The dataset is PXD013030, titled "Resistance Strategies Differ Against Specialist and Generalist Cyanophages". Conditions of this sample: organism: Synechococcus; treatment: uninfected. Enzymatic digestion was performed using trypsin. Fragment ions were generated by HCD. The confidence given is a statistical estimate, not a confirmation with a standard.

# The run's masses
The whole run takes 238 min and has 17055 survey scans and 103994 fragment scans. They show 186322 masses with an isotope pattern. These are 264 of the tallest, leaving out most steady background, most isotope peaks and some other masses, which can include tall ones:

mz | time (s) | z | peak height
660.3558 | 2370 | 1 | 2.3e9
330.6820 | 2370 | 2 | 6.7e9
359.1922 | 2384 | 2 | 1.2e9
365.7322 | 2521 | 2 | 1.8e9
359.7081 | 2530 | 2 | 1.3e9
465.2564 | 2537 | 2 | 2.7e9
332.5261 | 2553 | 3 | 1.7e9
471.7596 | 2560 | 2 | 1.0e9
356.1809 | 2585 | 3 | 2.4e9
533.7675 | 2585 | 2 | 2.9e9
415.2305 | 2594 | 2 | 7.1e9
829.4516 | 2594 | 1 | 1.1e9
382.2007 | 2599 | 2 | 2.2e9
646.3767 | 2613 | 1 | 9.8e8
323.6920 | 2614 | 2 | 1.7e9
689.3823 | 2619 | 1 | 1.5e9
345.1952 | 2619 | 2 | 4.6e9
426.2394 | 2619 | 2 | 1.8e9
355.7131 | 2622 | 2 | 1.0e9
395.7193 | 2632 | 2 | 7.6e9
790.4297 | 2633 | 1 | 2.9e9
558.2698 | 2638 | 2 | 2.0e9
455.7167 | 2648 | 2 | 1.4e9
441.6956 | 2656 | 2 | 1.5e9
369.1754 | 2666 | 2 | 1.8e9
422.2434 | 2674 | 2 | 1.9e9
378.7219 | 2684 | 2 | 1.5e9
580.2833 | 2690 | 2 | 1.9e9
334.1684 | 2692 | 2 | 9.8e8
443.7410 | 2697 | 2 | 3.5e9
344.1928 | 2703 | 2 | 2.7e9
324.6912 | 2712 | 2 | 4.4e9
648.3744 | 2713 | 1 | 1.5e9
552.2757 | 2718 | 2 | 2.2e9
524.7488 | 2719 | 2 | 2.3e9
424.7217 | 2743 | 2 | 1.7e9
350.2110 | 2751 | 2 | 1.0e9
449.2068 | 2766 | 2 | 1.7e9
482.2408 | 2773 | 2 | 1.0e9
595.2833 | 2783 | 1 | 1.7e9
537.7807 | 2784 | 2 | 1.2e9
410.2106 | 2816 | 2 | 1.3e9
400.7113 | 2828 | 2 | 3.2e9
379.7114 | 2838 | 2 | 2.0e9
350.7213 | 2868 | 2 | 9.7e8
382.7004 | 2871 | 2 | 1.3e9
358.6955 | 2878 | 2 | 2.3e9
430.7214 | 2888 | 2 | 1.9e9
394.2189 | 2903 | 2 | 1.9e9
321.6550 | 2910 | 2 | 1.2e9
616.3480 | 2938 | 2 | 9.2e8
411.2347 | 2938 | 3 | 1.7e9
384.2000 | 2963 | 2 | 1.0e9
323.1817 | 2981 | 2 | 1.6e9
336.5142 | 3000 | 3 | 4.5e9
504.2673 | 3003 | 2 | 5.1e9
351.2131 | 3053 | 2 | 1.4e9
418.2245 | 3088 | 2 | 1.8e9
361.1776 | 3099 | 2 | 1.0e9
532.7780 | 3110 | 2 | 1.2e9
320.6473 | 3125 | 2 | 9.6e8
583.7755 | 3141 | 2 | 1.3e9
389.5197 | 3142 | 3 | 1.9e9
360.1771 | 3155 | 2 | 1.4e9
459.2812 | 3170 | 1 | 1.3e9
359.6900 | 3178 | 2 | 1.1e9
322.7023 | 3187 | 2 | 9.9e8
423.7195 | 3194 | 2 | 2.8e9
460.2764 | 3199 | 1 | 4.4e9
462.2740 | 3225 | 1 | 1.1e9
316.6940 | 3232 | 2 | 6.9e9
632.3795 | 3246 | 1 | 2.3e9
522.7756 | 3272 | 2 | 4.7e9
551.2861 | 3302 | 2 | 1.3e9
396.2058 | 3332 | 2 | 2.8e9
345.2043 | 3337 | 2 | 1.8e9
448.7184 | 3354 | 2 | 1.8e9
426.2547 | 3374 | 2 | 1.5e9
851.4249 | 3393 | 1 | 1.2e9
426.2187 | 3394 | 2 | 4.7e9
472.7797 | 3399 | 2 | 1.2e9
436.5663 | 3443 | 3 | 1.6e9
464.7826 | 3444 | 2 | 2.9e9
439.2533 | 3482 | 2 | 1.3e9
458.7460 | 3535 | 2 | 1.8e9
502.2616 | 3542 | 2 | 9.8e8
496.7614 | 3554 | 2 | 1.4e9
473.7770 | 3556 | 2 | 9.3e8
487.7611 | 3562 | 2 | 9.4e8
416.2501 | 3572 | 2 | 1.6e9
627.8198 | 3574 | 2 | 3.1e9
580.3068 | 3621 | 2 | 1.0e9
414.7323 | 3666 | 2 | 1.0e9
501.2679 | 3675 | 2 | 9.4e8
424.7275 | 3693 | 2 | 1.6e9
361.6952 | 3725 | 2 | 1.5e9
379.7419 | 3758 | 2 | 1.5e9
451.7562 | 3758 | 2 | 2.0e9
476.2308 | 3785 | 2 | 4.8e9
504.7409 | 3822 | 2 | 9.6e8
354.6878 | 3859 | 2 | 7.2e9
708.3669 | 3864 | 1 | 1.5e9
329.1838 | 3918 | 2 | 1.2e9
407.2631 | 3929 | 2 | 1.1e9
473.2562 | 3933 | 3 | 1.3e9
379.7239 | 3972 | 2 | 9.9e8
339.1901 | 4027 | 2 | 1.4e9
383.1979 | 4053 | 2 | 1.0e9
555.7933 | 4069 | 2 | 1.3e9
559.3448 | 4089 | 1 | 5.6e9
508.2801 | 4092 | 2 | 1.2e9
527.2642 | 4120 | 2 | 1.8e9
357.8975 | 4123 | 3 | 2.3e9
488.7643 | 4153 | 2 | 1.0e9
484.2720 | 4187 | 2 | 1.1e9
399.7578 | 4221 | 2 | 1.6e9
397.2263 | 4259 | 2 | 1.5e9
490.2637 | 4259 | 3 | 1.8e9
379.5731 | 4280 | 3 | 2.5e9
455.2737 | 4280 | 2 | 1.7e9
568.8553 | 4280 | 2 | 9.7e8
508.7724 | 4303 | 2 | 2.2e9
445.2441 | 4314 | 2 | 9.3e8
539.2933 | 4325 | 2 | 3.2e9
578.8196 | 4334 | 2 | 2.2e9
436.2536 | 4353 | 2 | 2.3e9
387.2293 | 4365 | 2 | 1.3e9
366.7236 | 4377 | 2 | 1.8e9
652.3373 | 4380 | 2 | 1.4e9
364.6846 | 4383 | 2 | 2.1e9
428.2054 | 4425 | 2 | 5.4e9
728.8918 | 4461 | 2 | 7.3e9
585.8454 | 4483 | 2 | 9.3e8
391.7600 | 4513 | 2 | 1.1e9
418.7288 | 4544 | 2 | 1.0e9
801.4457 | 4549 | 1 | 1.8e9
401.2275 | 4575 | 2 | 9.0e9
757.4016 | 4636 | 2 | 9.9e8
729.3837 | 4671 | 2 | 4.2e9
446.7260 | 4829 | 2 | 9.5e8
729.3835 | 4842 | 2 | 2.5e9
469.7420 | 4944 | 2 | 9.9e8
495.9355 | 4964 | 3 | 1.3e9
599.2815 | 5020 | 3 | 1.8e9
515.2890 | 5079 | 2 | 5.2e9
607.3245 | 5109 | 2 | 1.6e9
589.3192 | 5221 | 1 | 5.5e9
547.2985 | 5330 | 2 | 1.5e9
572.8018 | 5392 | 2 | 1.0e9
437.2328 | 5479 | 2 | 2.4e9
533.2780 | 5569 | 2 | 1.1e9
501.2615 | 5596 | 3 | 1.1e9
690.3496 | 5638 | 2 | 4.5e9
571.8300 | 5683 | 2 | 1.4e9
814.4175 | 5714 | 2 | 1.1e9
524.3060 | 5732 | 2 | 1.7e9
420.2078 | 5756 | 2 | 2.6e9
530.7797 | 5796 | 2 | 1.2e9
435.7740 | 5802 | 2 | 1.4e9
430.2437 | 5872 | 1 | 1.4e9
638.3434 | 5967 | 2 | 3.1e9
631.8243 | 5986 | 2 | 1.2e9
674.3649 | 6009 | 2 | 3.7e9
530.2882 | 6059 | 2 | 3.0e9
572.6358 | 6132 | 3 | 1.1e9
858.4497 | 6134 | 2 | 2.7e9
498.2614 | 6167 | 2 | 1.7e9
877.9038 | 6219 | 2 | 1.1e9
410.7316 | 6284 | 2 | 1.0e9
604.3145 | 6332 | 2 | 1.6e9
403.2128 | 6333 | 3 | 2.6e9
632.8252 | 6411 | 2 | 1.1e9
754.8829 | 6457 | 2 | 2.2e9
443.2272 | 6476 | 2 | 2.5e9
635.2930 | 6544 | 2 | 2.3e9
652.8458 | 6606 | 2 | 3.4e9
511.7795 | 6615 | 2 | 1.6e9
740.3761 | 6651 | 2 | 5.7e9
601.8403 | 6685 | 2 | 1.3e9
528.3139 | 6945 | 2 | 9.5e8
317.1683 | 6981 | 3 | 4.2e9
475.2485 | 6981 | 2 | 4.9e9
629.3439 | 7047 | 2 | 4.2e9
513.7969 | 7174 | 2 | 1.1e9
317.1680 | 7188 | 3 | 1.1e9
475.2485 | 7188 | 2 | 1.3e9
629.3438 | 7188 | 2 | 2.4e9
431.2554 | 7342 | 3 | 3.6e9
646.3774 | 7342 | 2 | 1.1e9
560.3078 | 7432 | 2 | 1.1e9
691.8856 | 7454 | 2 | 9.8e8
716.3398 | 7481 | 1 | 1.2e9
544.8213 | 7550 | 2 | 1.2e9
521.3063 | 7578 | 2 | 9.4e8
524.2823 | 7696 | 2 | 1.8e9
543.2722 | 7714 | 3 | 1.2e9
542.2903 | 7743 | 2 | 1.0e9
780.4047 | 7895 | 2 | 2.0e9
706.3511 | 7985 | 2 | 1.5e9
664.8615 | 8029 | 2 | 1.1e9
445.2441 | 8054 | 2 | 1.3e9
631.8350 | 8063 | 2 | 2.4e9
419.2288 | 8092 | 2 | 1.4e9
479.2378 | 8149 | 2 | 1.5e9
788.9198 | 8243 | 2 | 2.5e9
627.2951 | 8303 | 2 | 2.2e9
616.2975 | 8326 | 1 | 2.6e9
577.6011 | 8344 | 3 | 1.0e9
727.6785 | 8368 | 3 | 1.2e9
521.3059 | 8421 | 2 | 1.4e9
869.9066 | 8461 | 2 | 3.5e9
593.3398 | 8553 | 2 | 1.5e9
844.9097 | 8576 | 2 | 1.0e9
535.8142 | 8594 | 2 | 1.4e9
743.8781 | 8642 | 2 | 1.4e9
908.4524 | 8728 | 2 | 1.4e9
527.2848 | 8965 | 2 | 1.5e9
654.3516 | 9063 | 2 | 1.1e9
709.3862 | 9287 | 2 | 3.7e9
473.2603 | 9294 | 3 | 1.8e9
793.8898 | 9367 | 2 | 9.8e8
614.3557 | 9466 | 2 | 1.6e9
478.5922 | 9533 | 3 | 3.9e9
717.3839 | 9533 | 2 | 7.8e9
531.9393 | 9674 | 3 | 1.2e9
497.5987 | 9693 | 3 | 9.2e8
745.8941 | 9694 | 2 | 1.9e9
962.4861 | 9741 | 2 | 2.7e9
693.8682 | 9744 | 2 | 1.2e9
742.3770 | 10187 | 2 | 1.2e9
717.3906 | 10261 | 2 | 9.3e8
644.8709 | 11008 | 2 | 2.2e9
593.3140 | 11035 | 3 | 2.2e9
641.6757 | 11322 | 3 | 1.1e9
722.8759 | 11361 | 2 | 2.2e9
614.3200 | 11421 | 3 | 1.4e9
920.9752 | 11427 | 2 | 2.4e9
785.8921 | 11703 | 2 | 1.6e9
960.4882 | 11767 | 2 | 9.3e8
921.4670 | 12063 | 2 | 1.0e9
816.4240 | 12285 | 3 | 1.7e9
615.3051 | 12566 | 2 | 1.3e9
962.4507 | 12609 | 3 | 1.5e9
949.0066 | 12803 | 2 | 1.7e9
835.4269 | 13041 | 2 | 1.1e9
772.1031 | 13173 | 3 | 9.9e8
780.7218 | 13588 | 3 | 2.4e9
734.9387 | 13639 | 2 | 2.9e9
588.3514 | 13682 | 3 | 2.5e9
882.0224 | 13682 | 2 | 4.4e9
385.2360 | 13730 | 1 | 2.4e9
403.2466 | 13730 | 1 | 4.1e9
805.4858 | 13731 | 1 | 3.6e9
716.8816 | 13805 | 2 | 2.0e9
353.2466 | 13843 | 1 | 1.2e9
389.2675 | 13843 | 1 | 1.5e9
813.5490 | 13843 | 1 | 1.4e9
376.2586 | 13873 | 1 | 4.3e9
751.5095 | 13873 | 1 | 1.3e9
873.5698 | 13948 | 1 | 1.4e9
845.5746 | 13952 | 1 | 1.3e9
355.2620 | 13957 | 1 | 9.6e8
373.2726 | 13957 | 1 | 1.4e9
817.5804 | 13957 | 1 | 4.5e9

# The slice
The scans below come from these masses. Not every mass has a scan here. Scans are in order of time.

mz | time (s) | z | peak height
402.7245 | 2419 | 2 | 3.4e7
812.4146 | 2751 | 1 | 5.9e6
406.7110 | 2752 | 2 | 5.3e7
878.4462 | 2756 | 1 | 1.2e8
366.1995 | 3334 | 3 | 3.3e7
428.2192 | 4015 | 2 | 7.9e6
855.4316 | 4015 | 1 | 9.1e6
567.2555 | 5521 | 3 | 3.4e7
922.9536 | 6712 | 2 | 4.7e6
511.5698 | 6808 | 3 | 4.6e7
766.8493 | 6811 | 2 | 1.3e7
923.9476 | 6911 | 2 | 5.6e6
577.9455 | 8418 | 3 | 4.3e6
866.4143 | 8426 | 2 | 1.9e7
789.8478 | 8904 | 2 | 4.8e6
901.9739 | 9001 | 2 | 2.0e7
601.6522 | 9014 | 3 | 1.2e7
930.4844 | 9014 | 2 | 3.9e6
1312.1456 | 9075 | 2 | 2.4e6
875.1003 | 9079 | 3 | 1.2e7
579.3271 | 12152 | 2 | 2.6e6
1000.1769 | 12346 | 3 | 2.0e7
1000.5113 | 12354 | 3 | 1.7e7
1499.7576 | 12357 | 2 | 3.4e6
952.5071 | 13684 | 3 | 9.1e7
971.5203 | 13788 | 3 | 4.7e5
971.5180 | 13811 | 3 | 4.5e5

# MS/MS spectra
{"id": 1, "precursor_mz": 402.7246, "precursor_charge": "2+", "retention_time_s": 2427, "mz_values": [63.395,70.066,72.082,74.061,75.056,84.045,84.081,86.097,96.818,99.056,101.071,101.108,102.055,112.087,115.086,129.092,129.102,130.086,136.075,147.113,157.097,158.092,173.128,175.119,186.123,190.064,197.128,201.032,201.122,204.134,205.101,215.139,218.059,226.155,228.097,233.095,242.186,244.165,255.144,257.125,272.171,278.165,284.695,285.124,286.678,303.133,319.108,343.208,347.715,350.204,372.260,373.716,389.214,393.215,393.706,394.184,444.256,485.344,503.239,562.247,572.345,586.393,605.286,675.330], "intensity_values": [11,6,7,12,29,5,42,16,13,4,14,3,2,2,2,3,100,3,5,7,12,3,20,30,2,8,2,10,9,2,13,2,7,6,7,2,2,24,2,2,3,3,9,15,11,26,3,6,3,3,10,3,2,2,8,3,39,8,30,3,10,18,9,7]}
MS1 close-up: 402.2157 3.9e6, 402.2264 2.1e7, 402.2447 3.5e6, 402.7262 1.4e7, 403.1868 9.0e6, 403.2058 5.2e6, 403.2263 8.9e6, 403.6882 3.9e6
Top candidate: TMKPTAR
How sure: 80%
Labelled peaks: 70.07 is imm(P), 74.06 is a1, 84.08 is imm(K-NH3), 101.11 is imm(K), 112.09 is imm(R-NH3), 158.09 is y1-NH3, 175.12 is y1, 205.10 is a2, 233.10 is b2, 278.17 is y5-NH3++, 286.68 is y5++, 444.26 is y4, 572.35 is y5

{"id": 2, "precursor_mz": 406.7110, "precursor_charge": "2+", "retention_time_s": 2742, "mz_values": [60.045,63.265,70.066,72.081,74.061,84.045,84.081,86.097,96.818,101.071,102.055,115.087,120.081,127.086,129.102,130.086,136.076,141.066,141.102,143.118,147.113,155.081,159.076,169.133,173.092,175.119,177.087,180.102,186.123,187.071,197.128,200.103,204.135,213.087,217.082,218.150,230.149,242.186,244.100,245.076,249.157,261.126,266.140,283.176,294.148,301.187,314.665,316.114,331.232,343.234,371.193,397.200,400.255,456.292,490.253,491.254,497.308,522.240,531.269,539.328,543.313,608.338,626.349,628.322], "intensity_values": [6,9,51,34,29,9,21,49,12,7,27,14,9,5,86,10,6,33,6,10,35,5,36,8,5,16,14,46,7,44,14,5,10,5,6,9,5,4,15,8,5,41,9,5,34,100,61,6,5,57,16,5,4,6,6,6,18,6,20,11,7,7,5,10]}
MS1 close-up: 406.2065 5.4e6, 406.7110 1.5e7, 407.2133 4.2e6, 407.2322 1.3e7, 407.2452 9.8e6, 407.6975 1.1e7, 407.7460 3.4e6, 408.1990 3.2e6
Top candidate: ADEPVPGK
How sure: 99%
Labelled peaks: 70.07 is imm(P), 72.08 is imm(V), 84.05 is imm(E-H2O), 84.08 is imm(K-NH3), 102.06 is imm(E), 129.10 is y1-H2O, 130.09 is y1-NH3, 147.11 is y1, 159.08 is a2, 186.12 is y2-H2O, 187.07 is b2, 204.14 is y2, 249.16 is y5++, 283.18 is y3-H2O, 301.19 is y3, 316.11 is b3, 371.19 is y7++, 400.26 is y4, 497.31 is y5, 608.34 is y6-H2O, 626.35 is y6

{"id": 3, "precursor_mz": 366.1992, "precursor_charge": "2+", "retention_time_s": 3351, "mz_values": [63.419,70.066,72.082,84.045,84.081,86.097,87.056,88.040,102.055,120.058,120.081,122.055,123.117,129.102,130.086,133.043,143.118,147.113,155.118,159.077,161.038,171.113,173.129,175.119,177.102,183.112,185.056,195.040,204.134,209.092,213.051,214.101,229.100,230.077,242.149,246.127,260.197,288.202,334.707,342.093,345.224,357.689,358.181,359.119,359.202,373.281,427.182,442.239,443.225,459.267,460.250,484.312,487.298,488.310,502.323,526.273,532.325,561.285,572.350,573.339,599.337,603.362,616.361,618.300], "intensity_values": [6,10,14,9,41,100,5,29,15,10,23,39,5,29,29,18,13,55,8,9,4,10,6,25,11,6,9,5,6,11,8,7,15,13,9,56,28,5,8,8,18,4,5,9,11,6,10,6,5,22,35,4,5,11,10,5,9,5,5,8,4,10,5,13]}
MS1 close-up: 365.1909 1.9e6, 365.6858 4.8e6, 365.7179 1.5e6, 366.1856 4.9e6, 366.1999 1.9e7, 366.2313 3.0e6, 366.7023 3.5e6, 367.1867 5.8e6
Top candidate: LGAMPSR
How sure: 60%
Labelled peaks: 70.07 is imm(P), 86.10 is imm(L/I), 143.12 is a2, 171.11 is b2, 175.12 is y1, 242.15 is b3, 359.20 is y3, 561.29 is y5, 618.30 is y6

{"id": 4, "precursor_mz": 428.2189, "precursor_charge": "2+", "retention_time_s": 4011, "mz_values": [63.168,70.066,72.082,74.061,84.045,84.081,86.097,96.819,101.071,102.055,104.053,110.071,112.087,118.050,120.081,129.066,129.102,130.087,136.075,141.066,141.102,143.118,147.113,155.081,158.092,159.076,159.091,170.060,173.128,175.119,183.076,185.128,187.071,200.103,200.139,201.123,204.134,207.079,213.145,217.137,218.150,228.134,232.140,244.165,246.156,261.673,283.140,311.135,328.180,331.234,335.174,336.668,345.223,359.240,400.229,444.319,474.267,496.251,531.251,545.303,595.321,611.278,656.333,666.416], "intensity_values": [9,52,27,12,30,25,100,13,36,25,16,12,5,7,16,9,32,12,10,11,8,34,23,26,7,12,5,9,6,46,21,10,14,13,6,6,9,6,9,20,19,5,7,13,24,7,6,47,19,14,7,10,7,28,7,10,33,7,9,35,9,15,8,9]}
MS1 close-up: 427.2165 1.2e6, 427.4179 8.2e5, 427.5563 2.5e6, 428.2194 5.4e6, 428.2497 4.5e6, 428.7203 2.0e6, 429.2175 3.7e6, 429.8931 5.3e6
Top candidate: (-17.03)-QAQADLAR
How sure: 99%
Labelled peaks: 84.05 is a1, 86.10 is imm(L/I), 101.07 is imm(Q), 112.09 is imm(R-NH3), 155.08 is a2, 158.09 is y1-NH3, 175.12 is y1, 183.08 is b2, 246.16 is y2, 283.14 is a3, 311.14 is b3, 328.18 is y6-H2O++, 359.24 is y3, 474.27 is y4, 545.30 is y5, 656.33 is y6-NH3

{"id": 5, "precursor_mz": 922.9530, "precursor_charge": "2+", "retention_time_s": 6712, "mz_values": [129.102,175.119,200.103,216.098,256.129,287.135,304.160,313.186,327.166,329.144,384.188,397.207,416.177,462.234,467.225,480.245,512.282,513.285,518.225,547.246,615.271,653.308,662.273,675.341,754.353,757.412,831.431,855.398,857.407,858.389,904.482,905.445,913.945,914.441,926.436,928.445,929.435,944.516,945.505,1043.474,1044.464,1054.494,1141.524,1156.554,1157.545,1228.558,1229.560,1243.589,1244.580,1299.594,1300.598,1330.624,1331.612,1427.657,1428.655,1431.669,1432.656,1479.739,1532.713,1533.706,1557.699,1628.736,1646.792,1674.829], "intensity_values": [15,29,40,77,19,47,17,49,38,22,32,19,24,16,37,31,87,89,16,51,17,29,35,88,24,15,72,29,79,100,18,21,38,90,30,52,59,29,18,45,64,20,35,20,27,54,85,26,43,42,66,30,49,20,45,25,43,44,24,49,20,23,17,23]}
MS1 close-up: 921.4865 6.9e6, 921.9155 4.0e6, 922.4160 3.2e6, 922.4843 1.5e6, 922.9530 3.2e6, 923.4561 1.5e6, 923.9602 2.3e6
Top candidate: QALTTSSLDAPVNGEEGR
How sure: 99%
Labelled peaks: 175.12 is y1, 200.10 is b2, 313.19 is b3, 397.21 is b4-NH3, 547.25 is y5, 857.41 is y8, 913.95 is p-H2O++, 914.44 is p-NH3++, 928.45 is y9, 1043.47 is y10, 1156.55 is y11, 1243.59 is y12, 1330.62 is y13, 1431.67 is y14, 1532.71 is y15
Looks chimeric with: SQAEQASSQATTWYER (2+, m/z 921.92): 216.10 is b2, 287.14 is b3, 304.16 is y2, 416.18 is b4, 467.23 is y3, 615.27 is b6, 754.35 is y5, 855.40 is y6, 926.44 is y7, 1054.49 is y8, 1141.52 is y9, 1228.56 is y10, 1299.59 is y11, 1427.66 is y12

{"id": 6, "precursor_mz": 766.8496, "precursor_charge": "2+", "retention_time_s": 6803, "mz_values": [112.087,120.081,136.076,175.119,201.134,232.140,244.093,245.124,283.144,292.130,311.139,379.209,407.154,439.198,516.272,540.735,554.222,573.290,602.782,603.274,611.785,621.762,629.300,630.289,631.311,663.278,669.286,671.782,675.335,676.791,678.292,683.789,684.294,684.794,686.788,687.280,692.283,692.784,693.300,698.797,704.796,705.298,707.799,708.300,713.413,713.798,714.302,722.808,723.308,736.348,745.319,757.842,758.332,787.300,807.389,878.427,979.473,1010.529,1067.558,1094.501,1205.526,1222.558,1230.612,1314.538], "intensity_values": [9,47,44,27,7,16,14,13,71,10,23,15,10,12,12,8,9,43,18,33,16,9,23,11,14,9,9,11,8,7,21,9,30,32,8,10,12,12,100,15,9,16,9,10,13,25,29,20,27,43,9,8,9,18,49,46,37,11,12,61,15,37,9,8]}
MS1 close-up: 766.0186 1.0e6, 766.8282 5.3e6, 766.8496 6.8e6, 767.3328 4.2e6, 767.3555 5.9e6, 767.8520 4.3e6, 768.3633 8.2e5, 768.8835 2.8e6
Top candidate: FYQDTAAYGHFGR
How sure: 99%
Labelled peaks: 112.09 is imm(R-NH3), 120.08 is imm(F), 136.08 is imm(Y), 175.12 is y1, 232.14 is y2, 244.09 is int. QD, 283.14 is a2, 292.13 is int. YQ, 311.14 is b2, 379.21 is y3, 407.15 is int. YQD, 439.20 is b3, 516.27 is y4, 554.22 is b4, 573.29 is y5, 602.78 is y11-H2O++, 603.27 is y11-NH3++, 611.79 is y11++, 708.30 is b6-H2O, 736.35 is y6, 757.84 is p-H2O++, 758.33 is p-NH3++, 807.39 is y7, 878.43 is y8, 979.47 is y9, 1094.50 is y10, 1205.53 is y11-NH3, 1222.56 is y11

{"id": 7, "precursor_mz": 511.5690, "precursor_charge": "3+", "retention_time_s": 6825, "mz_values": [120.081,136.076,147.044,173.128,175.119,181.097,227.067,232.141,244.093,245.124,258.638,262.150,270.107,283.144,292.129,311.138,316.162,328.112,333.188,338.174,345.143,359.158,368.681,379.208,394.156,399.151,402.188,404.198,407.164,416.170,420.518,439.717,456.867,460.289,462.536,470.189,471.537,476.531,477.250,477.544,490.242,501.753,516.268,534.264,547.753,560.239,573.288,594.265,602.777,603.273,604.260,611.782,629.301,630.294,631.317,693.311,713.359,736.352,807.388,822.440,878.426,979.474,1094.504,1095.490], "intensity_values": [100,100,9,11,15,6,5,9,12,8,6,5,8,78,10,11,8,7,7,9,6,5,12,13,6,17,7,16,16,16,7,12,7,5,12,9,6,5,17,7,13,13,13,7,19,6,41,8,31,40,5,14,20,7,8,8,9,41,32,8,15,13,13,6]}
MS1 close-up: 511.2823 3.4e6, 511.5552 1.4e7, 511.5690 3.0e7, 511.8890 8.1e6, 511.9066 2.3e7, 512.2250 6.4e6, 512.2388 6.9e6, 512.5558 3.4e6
The same neutral mass as scan 6, in a different charge state and at about the same time. Shared peaks include scan 6's y4, y5, y6, y7, y8, y9, y10 and y11++.
Top candidate: FYQDTAAYGHFGR
How sure: 99%
Labelled peaks: 120.08 is imm(F), 136.08 is imm(Y), 175.12 is y1, 232.14 is y2, 244.09 is int. QD, 258.64 is y4++, 283.14 is a2, 292.13 is int. YQ, 311.14 is b2, 359.16 is int. DTAA, 368.68 is y6++, 379.21 is y3, 404.20 is y7++, 439.72 is y8++, 490.24 is y9++, 516.27 is y4, 547.75 is y10++, 573.29 is y5, 602.78 is y11-H2O++, 603.27 is y11-NH3++, 611.78 is y11++, 693.31 is y12++, 736.35 is y6, 807.39 is y7, 878.43 is y8, 979.47 is y9, 1094.50 is y10

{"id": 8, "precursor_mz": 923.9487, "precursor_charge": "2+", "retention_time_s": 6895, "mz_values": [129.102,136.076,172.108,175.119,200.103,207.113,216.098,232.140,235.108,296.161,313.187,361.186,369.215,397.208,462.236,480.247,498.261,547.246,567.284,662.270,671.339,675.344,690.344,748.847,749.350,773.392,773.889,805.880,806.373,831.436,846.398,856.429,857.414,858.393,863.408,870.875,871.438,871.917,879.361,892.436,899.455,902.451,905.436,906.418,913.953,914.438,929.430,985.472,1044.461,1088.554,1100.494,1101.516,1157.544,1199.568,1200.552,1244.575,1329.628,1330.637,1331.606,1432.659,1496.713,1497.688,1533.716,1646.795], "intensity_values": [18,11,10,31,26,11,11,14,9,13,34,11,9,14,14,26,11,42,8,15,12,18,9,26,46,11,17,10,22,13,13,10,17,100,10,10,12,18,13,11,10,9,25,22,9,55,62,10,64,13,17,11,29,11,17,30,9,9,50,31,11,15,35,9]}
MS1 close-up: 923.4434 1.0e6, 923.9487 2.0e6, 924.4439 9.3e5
Top candidate: QALTTSSLDAPVN(+0.98)GEEGR at M+1
How sure: 85%
Labelled peaks: 172.11 is a2, 175.12 is y1, 200.10 is b2, 232.14 is y2, 296.16 is b3-NH3, 313.19 is b3, 361.19 is y3, 397.21 is b4-NH3, 498.26 is b5-NH3, 547.25 is y5, 662.27 is y6, 671.34 is b7-H2O, 858.39 is y8, 899.46 is b9-H2O, 914.44 is p-H2O++, 929.43 is y9, 1044.46 is y10, 1157.54 is y11, 1244.58 is y12, 1331.61 is y13, 1432.66 is y14, 1533.72 is y15, 1646.80 is y16

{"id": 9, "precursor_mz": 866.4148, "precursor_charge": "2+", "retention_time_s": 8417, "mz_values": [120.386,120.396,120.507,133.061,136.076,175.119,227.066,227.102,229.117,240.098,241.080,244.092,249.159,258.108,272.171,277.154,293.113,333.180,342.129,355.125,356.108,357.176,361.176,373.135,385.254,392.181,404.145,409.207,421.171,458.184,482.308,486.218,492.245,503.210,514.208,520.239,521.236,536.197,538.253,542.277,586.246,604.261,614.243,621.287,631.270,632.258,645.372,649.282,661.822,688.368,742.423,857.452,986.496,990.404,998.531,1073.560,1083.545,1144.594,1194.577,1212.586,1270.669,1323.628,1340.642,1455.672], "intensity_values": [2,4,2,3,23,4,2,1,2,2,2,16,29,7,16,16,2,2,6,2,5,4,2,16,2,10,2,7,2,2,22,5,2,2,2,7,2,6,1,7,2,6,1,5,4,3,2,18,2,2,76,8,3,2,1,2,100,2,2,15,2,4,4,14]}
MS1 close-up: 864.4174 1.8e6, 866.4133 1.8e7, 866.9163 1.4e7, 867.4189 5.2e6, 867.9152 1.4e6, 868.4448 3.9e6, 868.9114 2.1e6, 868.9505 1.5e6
Top candidate: YLDQEPEDPYPLPR
How sure: 99%
Labelled peaks: 136.08 is imm(Y), 175.12 is y1, 227.10 is int. EP, 229.12 is int. LD, 240.10 is int. QE-H2O, 244.09 is int. DQ, 249.16 is a2, 258.11 is int. QE, 272.17 is y2, 277.15 is b2, 342.13 is int. PED, 355.13 is int. DQE-H2O, 357.18 is int. LDQ, 373.14 is int. DQE, 385.25 is y3, 392.18 is b3, 482.31 is y4, 486.22 is int. LDQE, 492.25 is a4, 503.21 is b4-NH3, 520.24 is b4, 542.28 is y9++, 621.29 is a5, 631.27 is b5-H2O, 632.26 is b5-NH3, 645.37 is y5, 649.28 is b5, 661.82 is y11-H2O++, 742.42 is y6, 857.45 is y7, 986.50 is y8, 990.40 is b8, 1083.55 is y9, 1194.58 is y10-H2O, 1212.59 is y10, 1323.63 is y11-NH3, 1340.64 is y11, 1455.67 is y12

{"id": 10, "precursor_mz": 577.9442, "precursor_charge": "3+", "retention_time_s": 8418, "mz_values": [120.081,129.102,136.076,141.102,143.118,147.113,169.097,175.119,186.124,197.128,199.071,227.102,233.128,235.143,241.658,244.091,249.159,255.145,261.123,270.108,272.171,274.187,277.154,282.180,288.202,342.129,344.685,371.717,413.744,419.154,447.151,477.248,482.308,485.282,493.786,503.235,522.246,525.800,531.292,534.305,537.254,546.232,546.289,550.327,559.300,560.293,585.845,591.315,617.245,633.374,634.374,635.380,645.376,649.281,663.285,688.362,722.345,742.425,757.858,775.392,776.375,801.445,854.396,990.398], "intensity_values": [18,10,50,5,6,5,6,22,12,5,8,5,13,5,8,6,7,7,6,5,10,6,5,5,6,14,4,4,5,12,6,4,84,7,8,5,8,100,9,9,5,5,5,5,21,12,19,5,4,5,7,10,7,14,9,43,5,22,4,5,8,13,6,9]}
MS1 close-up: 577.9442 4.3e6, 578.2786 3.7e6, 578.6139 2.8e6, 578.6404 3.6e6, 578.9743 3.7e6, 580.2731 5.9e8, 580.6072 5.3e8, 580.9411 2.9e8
Same neutral mass as scan 9, in a different charge state and at about the same time. Recurring here: that scan's b2, b5, b8, y1, y2, y4, y5 and y6.
Top candidate: YLDQEPEDPYPLPR
How sure: 99%
Labelled peaks: 136.08 is imm(Y), 175.12 is y1, 241.66 is y4++, 249.16 is a2, 255.15 is y2-NH3, 272.17 is y2, 277.15 is b2, 342.13 is int. PED, 371.72 is y6++, 482.31 is y4, 645.38 is y5, 649.28 is b5, 742.43 is y6, 776.38 is y13-NH3++, 990.40 is b8

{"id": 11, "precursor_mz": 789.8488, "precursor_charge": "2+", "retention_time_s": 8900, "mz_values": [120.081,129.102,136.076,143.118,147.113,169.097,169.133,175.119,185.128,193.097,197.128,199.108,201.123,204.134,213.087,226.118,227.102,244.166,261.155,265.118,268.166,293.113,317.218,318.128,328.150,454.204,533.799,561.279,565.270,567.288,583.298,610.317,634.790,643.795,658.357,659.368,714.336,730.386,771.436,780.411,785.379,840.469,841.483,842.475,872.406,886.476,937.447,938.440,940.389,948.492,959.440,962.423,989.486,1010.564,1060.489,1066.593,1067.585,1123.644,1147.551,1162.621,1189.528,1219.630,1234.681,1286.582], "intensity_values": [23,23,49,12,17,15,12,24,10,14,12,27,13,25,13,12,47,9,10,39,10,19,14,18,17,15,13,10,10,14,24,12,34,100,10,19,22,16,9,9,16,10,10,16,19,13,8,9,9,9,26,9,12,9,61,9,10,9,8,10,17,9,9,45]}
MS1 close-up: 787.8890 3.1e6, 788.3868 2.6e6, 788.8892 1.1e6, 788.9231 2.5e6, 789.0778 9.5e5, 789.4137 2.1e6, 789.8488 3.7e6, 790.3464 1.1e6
Top candidate: YEPETSSAMGFGFR
How sure: 99%
Labelled peaks: 120.08 is imm(F), 136.08 is imm(Y), 175.12 is y1, 199.11 is int. EP-CO, 227.10 is int. EP, 265.12 is a2, 293.11 is b2, 318.13 is int. ETS, 328.15 is int. PET, 583.30 is y5, 634.79 is y12-H2O++, 643.80 is y12++, 714.34 is y6, 785.38 is y7, 872.41 is y8, 959.44 is y9, 1060.49 is y10, 1189.53 is y11, 1286.58 is y12

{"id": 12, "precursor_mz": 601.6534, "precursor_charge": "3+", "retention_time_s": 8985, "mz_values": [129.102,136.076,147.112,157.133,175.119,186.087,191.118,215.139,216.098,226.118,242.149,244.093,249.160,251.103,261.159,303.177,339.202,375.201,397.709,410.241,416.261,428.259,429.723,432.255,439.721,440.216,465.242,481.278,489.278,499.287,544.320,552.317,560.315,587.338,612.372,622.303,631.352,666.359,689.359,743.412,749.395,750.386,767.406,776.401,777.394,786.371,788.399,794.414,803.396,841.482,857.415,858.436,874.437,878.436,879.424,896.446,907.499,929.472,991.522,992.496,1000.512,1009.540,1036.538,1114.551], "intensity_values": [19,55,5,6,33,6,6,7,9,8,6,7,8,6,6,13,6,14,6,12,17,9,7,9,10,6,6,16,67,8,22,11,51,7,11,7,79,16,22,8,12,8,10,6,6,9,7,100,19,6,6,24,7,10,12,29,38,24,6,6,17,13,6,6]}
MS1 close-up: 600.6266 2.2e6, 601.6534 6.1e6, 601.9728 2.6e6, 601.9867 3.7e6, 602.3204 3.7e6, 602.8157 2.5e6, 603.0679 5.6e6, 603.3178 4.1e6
Top candidate: APQLAANTEIYSQLQR
How sure: 99%
Labelled peaks: 136.08 is imm(Y), 175.12 is y1, 186.09 is int. AN, 216.10 is int. NT, 226.12 is int. PQ, 242.15 is int. QL, 251.10 is int. YS, 303.18 is y2, 339.20 is int. PQL, 397.71 is y6++, 410.24 is b4, 416.26 is y3, 481.28 is b5, 544.32 is y4, 552.32 is b6, 631.35 is y5, 666.36 is b7, 749.40 is b8-H2O, 750.39 is b8-NH3, 767.41 is b8, 776.40 is y6-H2O, 777.39 is y6-NH3, 794.41 is y6, 878.44 is b9-H2O, 879.42 is b9-NH3, 896.45 is b9, 907.50 is y7, 991.52 is b10-H2O, 992.50 is b10-NH3, 1009.54 is b10, 1036.54 is y8

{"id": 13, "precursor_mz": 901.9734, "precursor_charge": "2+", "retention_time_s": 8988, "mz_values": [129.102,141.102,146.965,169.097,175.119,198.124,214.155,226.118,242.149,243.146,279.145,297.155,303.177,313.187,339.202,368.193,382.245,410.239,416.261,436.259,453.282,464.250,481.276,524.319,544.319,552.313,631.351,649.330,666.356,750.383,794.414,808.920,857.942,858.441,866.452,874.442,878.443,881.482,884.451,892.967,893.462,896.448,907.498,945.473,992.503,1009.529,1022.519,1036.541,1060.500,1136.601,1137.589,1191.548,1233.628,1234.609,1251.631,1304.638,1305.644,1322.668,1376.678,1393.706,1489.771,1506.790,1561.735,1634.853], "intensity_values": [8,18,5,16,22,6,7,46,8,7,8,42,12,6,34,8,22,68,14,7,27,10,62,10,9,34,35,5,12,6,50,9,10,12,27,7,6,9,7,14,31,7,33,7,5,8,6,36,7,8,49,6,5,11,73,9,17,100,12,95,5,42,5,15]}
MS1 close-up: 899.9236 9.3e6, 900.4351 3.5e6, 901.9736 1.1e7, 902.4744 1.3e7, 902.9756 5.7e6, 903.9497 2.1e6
The same neutral mass as scan 12, in a different charge state and at about the same time. The peaks in common include that scan's y1, y2, y3, y4, y5, y6, y7 and y8.
Top candidate: APQLAANTEIYSQLQR
How sure: 99%
Labelled peaks: 141.10 is a2, 169.10 is b2, 175.12 is y1, 198.12 is int. PQ-CO, 214.16 is int. QL-CO, 226.12 is int. PQ, 242.15 is int. QL, 279.15 is b3-H2O, 297.16 is b3, 303.18 is y2, 313.19 is int. QLA, 339.20 is int. PQL, 382.25 is a4, 410.24 is b4, 416.26 is y3, 453.28 is a5, 464.25 is b5-NH3, 481.28 is b5, 524.32 is a6, 544.32 is y4, 552.31 is b6, 631.35 is y5, 649.33 is b7-NH3, 666.36 is b7, 750.38 is b8-NH3, 794.41 is y6, 808.92 is y14-H2O++, 857.94 is y15-NH3++, 858.44 is y15-NH3++ isotope, 866.45 is y15++, 878.44 is b9-H2O, 892.97 is p-H2O++, 893.46 is p-NH3++, 896.45 is b9, 907.50 is y7, 992.50 is b10-NH3, 1009.53 is b10, 1036.54 is y8, 1137.59 is y9, 1233.63 is y10-H2O, 1234.61 is y10-NH3, 1251.63 is y10, 1305.64 is y11-NH3, 1322.67 is y11, 1376.68 is y12-NH3, 1393.71 is y12, 1489.77 is y13-NH3, 1506.79 is y13, 1634.85 is y14

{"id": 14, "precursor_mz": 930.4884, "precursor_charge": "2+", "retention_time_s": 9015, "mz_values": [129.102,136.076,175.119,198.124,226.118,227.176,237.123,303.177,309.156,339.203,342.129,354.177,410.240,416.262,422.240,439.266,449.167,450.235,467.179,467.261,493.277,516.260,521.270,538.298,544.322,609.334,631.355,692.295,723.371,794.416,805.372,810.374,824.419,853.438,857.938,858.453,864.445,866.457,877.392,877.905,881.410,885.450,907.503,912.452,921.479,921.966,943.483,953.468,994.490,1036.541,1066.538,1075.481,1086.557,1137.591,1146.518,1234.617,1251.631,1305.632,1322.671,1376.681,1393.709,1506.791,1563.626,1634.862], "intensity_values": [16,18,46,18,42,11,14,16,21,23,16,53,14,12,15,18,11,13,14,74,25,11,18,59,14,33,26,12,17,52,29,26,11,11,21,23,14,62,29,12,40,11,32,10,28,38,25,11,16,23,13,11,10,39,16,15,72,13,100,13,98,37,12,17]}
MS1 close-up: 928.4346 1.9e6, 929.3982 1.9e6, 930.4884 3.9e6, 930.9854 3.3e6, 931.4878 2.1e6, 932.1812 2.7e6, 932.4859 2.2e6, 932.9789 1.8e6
Against scan 12, this peptide measures about 57.02 Da heavier. Recurring here: that scan's y1, y2, y3, y4, y5, y6, y7 and y8. Moved by the same mass: scan 12's b4 to 467.26, b5 to 538.30, b6 to 609.33, b7 to 723.37, b8 to 824.42.
Top candidate: (+57.02)-APQLAANTEIYSQLQR
How sure: 85%
Labelled peaks: 136.08 is imm(Y), 175.12 is y1, 198.12 is a2, 226.12 is b2, 303.18 is y2, 339.20 is int. PQL, 354.18 is b3, 410.24 is int. PQLA, 416.26 is y3, 439.27 is a4, 450.24 is b4-NH3, 467.26 is b4, 521.27 is b5-NH3, 538.30 is b5, 544.32 is y4, 609.33 is b6, 631.36 is y5, 723.37 is b7, 794.42 is y6, 824.42 is b8, 857.94 is y15-NH3++, 866.46 is y15++, 907.50 is y7, 921.48 is p-H2O++, 921.97 is p-NH3++, 953.47 is b9, 1036.54 is y8, 1137.59 is y9, 1234.62 is y10-NH3, 1251.63 is y10, 1305.63 is y11-NH3, 1322.67 is y11, 1376.68 is y12-NH3, 1393.71 is y12, 1506.79 is y13, 1634.86 is y14

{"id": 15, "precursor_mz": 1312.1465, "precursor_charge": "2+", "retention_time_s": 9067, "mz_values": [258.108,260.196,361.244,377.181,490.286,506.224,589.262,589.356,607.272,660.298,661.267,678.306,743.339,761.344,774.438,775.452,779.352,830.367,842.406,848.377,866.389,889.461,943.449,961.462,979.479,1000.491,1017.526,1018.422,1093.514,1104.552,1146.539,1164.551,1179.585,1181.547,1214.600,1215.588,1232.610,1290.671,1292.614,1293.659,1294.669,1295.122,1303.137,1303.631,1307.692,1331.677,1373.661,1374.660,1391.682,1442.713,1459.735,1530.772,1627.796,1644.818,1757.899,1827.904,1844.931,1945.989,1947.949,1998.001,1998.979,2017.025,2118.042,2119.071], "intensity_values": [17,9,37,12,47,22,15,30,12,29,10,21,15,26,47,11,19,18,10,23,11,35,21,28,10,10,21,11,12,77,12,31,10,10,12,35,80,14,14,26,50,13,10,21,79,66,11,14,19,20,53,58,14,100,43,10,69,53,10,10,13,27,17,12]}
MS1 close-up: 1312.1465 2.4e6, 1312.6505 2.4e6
Top candidate: TFQETATSLNAQVQSQDGQVETLK
How sure: 99%
Labelled peaks: 258.11 is int. QE, 260.20 is y2, 361.24 is y3, 377.18 is b3, 490.29 is y4, 506.22 is b4, 589.26 is b5-H2O, 589.36 is y5, 607.27 is b5, 660.30 is b6-H2O, 678.31 is b6, 761.34 is b7-H2O, 774.44 is y7, 779.35 is b7, 848.38 is b8-H2O, 866.39 is b8, 889.46 is y8, 961.46 is b9-H2O, 979.48 is b9, 1000.49 is y9-NH3, 1017.53 is y9, 1093.51 is b10, 1104.55 is y10, 1146.54 is b11-H2O, 1164.55 is b11, 1214.60 is y11-H2O, 1215.59 is y11-NH3, 1232.61 is y11, 1292.61 is b12, 1303.14 is p-H2O++, 1303.63 is p-NH3++, 1331.68 is y12, 1373.66 is b13-H2O, 1374.66 is b13-NH3, 1391.68 is b13, 1442.71 is y13-NH3, 1459.74 is y13, 1530.77 is y14, 1627.80 is y15-NH3, 1644.82 is y15, 1757.90 is y16, 1827.90 is y17-NH3, 1844.93 is y17, 1945.99 is y18, 2017.03 is y19

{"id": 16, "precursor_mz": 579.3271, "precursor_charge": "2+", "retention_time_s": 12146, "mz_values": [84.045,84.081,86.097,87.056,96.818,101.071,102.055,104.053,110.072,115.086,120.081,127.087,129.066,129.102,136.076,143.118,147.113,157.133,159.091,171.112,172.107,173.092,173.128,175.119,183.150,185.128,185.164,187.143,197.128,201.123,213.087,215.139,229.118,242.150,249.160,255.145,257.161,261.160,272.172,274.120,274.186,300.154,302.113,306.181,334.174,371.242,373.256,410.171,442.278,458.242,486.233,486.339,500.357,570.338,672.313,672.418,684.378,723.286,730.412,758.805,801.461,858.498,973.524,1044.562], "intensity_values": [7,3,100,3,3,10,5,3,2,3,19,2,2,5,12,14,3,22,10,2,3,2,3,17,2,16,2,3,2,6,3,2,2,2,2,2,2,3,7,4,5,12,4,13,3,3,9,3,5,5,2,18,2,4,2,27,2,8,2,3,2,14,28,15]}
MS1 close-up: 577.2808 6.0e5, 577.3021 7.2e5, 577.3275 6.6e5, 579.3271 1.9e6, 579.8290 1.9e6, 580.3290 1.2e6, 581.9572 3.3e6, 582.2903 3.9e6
Top candidate: IADWWLVVR
How sure: 99%
Labelled peaks: 86.10 is imm(L/I), 157.13 is a2, 159.09 is imm(W), 175.12 is y1, 185.13 is b2, 257.16 is y2-NH3, 274.12 is int. DW-CO, 274.19 is y2, 300.15 is b3, 302.11 is int. DW, 373.26 is y3, 458.24 is a4, 486.23 is b4, 486.34 is y4, 672.31 is b5, 672.42 is y5, 858.50 is y6, 973.52 is y7, 1044.56 is y8

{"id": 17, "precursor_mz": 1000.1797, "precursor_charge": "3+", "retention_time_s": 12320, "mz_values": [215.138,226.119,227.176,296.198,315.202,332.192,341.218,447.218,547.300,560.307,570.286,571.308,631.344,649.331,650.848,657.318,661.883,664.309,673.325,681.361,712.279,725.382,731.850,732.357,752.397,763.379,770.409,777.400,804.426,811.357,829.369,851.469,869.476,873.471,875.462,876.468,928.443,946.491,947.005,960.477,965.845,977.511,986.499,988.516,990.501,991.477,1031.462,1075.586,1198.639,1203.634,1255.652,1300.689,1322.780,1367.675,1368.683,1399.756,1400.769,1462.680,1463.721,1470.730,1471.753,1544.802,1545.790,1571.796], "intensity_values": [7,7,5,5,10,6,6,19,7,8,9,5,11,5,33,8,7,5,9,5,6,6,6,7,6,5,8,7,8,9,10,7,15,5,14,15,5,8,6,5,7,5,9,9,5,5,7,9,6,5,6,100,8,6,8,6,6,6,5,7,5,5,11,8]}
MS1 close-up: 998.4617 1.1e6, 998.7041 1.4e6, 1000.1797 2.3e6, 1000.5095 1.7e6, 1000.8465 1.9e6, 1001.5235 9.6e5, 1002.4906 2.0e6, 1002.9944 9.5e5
Top candidate: AQLDAASLVGGAGDAATEVPGASLAEVNFPAK at M+1
How sure: 90%
Labelled peaks: 226.12 is int. PGA, 315.20 is y3, 570.29 is b6, 650.85 is y13++, 657.32 is b7, 752.40 is b8-H2O, 770.41 is b8, 804.43 is y7, 851.47 is b9-H2O, 869.48 is b9, 875.46 is y8, 876.47 is y8 isotope, 1075.59 is y10, 1203.63 is y12, 1300.69 is y13, 1368.68 is b16, 1399.76 is y14, 1400.77 is y14 isotope

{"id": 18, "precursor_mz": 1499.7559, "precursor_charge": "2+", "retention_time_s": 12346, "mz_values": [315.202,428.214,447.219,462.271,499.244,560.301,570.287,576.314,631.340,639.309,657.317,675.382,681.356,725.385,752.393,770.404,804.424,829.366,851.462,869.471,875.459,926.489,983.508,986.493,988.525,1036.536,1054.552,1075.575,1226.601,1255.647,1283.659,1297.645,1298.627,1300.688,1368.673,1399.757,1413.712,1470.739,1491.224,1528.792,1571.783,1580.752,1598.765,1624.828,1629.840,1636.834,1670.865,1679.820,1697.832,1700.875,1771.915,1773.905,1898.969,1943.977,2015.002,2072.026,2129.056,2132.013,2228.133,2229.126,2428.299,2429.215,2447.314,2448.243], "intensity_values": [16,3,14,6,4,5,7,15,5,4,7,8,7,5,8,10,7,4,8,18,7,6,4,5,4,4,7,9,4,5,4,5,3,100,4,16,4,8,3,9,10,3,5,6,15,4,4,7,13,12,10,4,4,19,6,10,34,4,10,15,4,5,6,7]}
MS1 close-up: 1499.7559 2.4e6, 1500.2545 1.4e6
Top candidate: AQLDAASLVGGAGDAATEVPGASLAEVNFPAK at M+1
How sure: 99%
Labelled peaks: 315.20 is y3, 428.21 is b4, 462.27 is y4, 570.29 is b6, 576.31 is y5, 639.31 is b7-H2O, 657.32 is b7, 675.38 is y6, 752.39 is b8-H2O, 770.40 is b8, 804.42 is y7, 851.46 is b9-H2O, 869.47 is b9, 875.46 is y8, 926.49 is b10, 983.51 is b11, 1054.55 is b12, 1075.58 is y10, 1226.60 is b14, 1283.66 is y13-NH3, 1297.65 is b15, 1300.69 is y13, 1368.67 is b16, 1399.76 is y14, 1528.79 is y15, 1580.75 is b18-H2O, 1598.77 is b18, 1629.84 is y16, 1679.82 is b19-H2O, 1697.83 is b19, 1700.88 is y17, 1771.92 is y18, 1943.98 is y20, 2015.00 is y21, 2072.03 is y22, 2129.06 is y23, 2228.13 is y24, 2229.13 is y24 isotope

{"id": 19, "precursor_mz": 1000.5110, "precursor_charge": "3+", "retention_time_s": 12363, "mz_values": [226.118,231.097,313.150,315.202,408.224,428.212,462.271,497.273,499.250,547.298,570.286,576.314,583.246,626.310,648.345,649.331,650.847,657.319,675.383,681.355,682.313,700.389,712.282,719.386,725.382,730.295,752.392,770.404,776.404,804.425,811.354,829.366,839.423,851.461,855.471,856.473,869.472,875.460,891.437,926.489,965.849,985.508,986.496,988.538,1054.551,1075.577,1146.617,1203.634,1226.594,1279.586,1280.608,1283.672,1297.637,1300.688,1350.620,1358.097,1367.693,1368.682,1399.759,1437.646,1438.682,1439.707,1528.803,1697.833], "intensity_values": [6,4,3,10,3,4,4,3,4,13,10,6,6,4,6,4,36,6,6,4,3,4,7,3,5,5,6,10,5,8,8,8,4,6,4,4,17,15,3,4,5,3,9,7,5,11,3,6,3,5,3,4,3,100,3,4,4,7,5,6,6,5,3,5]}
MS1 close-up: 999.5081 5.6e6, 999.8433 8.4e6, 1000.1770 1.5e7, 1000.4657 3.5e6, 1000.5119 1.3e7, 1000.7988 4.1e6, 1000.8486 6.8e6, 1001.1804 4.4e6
Top candidate: AQLDAASLVGGAGDAATEVPGASLAEVNFPAK at M+2
How sure: 99%
Labelled peaks: 226.12 is int. PGA, 231.10 is int. TE, 313.15 is int. PGAS, 315.20 is y3, 428.21 is b4, 462.27 is y4, 497.27 is int. PGASLA, 499.25 is b5, 570.29 is b6, 576.31 is y5, 650.85 is y13++, 657.32 is b7, 675.38 is y6, 752.39 is b8-H2O, 770.40 is b8, 804.43 is y7, 851.46 is b9-H2O, 869.47 is b9, 875.46 is y8, 926.49 is b10, 988.54 is y9, 1054.55 is b12, 1075.58 is y10, 1146.62 is y11, 1203.63 is y12, 1226.59 is b14, 1280.61 is b15-NH3, 1283.67 is y13-NH3, 1297.64 is b15, 1300.69 is y13, 1368.68 is b16, 1399.76 is y14, 1528.80 is y15, 1697.83 is b19

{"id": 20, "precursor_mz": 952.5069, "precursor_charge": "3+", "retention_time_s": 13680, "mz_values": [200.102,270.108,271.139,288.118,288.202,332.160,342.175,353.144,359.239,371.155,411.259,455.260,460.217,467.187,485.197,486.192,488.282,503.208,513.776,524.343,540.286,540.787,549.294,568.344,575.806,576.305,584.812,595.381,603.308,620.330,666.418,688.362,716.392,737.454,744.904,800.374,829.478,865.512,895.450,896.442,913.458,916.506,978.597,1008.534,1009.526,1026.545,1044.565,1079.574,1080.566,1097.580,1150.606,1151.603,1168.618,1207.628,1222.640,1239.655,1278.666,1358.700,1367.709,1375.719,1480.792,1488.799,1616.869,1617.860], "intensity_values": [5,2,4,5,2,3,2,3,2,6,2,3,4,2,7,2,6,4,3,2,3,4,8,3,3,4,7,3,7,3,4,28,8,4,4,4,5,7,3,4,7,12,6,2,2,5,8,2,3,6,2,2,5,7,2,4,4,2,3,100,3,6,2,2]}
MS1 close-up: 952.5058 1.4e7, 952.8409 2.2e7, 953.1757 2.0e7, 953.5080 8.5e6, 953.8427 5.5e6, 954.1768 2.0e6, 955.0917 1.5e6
Top candidate: DATTNPSLILAAAQIPAYQSLIDEALR
How sure: 99%
Labelled peaks: 200.10 is int. AQ, 270.11 is b3-H2O, 271.14 is int. AAQ, 288.12 is b3, 288.20 is y2, 332.16 is int. PAY, 342.18 is int. AAAQ, 359.24 is y3, 371.16 is b4-H2O, 411.26 is int. PSLI, 460.22 is int. PAYQ, 485.20 is b5-H2O, 488.28 is y4, 503.21 is b5, 513.78 is y9-H2O++, 524.34 is int. PSLIL, 595.38 is int. PSLILA, 603.31 is y5, 688.36 is y12++, 716.39 is y6, 744.90 is y13++, 800.37 is b8, 829.48 is y7, 895.45 is b9-H2O, 896.44 is b9-NH3, 913.46 is b9, 916.51 is y8, 1008.53 is b10-H2O, 1009.53 is b10-NH3, 1026.55 is b10, 1044.57 is y9, 1079.57 is b11-H2O, 1097.58 is b11, 1150.61 is b12-H2O, 1151.60 is b12-H2O isotope, 1168.62 is b12, 1207.63 is y10, 1239.66 is b13, 1278.67 is y11, 1358.70 is y12-NH3, 1367.71 is b14, 1375.72 is y12, 1480.79 is b15, 1488.80 is y13, 1616.87 is y14, 1617.86 is y14 isotope

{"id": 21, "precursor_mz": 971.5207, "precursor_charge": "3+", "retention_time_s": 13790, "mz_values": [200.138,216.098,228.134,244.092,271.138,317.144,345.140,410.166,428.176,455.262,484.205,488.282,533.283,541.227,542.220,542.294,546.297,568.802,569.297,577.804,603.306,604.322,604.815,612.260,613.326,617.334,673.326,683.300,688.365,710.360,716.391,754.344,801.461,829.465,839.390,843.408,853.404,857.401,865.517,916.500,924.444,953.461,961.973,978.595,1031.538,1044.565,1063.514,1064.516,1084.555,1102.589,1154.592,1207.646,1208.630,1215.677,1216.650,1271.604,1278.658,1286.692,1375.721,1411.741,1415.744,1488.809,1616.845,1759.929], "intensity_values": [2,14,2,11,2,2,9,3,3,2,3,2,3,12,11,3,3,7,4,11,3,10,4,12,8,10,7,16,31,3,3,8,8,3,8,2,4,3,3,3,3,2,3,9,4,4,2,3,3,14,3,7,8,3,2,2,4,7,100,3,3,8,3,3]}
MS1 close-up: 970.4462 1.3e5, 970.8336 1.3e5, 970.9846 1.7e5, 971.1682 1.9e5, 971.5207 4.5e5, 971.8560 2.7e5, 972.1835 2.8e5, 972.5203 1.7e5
Compared with scan 20, this peptide measures about 57.04 Da heavier. The peaks in common include that scan's y8, y9, y10, y11, y12, y12++, y13 and y14. Moved by the same mass: scan 20's b8 to 857.40.
Top candidate: (+57.02)-DATTNPSLILAAAQIPAYQSLIDEALR
How sure: 60%
Competing matches: D(+57.02)ATTNPSLILAAAQIPAYQSLIDEALR (10%)
Labelled peaks (top candidate): 216.10 is a2, 244.09 is b2, 271.14 is int. AAQ, 317.14 is a3, 345.14 is b3, 428.18 is b4-H2O, 488.28 is y4, 542.22 is b5-H2O, 603.31 is y5, 604.32 is y10++, 688.37 is y12++, 716.39 is y6, 829.47 is y7, 839.39 is b8-H2O, 857.40 is b8, 916.50 is y8, 953.46 is b9-NH3, 1044.57 is y9, 1154.59 is b11, 1207.65 is y10, 1208.63 is b12-NH3, 1278.66 is y11, 1375.72 is y12, 1488.81 is y13, 1616.85 is y14

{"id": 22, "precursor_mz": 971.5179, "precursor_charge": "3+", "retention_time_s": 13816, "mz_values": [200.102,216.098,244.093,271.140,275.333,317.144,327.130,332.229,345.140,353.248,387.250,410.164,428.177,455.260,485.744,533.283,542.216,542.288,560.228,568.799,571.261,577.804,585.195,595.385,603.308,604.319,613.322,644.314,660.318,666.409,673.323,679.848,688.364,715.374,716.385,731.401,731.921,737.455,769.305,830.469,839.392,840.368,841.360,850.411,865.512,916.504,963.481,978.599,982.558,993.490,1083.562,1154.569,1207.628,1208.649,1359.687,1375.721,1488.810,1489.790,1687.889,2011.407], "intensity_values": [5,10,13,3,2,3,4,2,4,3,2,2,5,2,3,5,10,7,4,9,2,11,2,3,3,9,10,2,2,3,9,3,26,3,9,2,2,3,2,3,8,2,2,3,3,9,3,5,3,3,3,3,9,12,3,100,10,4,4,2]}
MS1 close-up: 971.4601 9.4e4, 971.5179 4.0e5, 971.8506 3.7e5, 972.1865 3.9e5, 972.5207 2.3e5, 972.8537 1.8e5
Top candidate: (+57.02)-DATTNPSLILAAAQIPAYQSLIDEALR
How sure: 30%
Competing matches: D(+57.02)ATTNPSLILAAAQIPAYQSLIDEALR (5%)
Labelled peaks (top candidate): 200.10 is int. AQ, 216.10 is a2, 244.09 is b2, 271.14 is int. AAQ, 317.14 is a3, 327.13 is b3-H2O, 345.14 is b3, 428.18 is b4-H2O, 542.22 is b5-H2O, 560.23 is b5, 603.31 is y5, 604.32 is y10++, 679.85 is y12-NH3++, 688.36 is y12++, 716.39 is y6, 839.39 is b8-H2O, 840.37 is b8-NH3, 916.50 is y8, 1083.56 is b10, 1207.63 is y10, 1375.72 is y12, 1488.81 is y13, 1687.89 is y15

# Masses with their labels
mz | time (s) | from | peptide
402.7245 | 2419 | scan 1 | TMKPTAR (uncertain)
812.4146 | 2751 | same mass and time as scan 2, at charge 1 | ADEPVPGK
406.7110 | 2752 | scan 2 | ADEPVPGK
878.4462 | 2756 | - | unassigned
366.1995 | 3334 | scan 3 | LGAMPSR (uncertain)
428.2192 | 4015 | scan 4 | (-17.03)-QAQADLAR
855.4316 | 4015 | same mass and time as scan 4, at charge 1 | (-17.03)-QAQADLAR
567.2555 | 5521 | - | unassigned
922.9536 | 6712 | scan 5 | QALTTSSLDAPVNGEEGR
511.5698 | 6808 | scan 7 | FYQDTAAYGHFGR
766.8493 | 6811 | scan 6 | FYQDTAAYGHFGR
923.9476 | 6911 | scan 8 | QALTTSSLDAPVN(+0.98)GEEGR at M+1
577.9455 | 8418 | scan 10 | YLDQEPEDPYPLPR
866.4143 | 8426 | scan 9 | YLDQEPEDPYPLPR
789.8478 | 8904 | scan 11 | YEPETSSAMGFGFR
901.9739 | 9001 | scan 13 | APQLAANTEIYSQLQR
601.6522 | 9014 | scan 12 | APQLAANTEIYSQLQR
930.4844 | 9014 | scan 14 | (+57.02)-APQLAANTEIYSQLQR
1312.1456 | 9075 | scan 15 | TFQETATSLNAQVQSQDGQVETLK
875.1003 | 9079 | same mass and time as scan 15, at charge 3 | TFQETATSLNAQVQSQDGQVETLK
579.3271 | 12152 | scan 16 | IADWWLVVR
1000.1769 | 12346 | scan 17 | AQLDAASLVGGAGDAATEVPGASLAEVNFPAK at M+1
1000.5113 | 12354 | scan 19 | AQLDAASLVGGAGDAATEVPGASLAEVNFPAK at M+2
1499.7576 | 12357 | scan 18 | AQLDAASLVGGAGDAATEVPGASLAEVNFPAK at M+1
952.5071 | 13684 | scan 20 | DATTNPSLILAAAQIPAYQSLIDEALR
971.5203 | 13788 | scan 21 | (+57.02)-DATTNPSLILAAAQIPAYQSLIDEALR (uncertain)
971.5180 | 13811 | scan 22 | (+57.02)-DATTNPSLILAAAQIPAYQSLIDEALR (only a guess)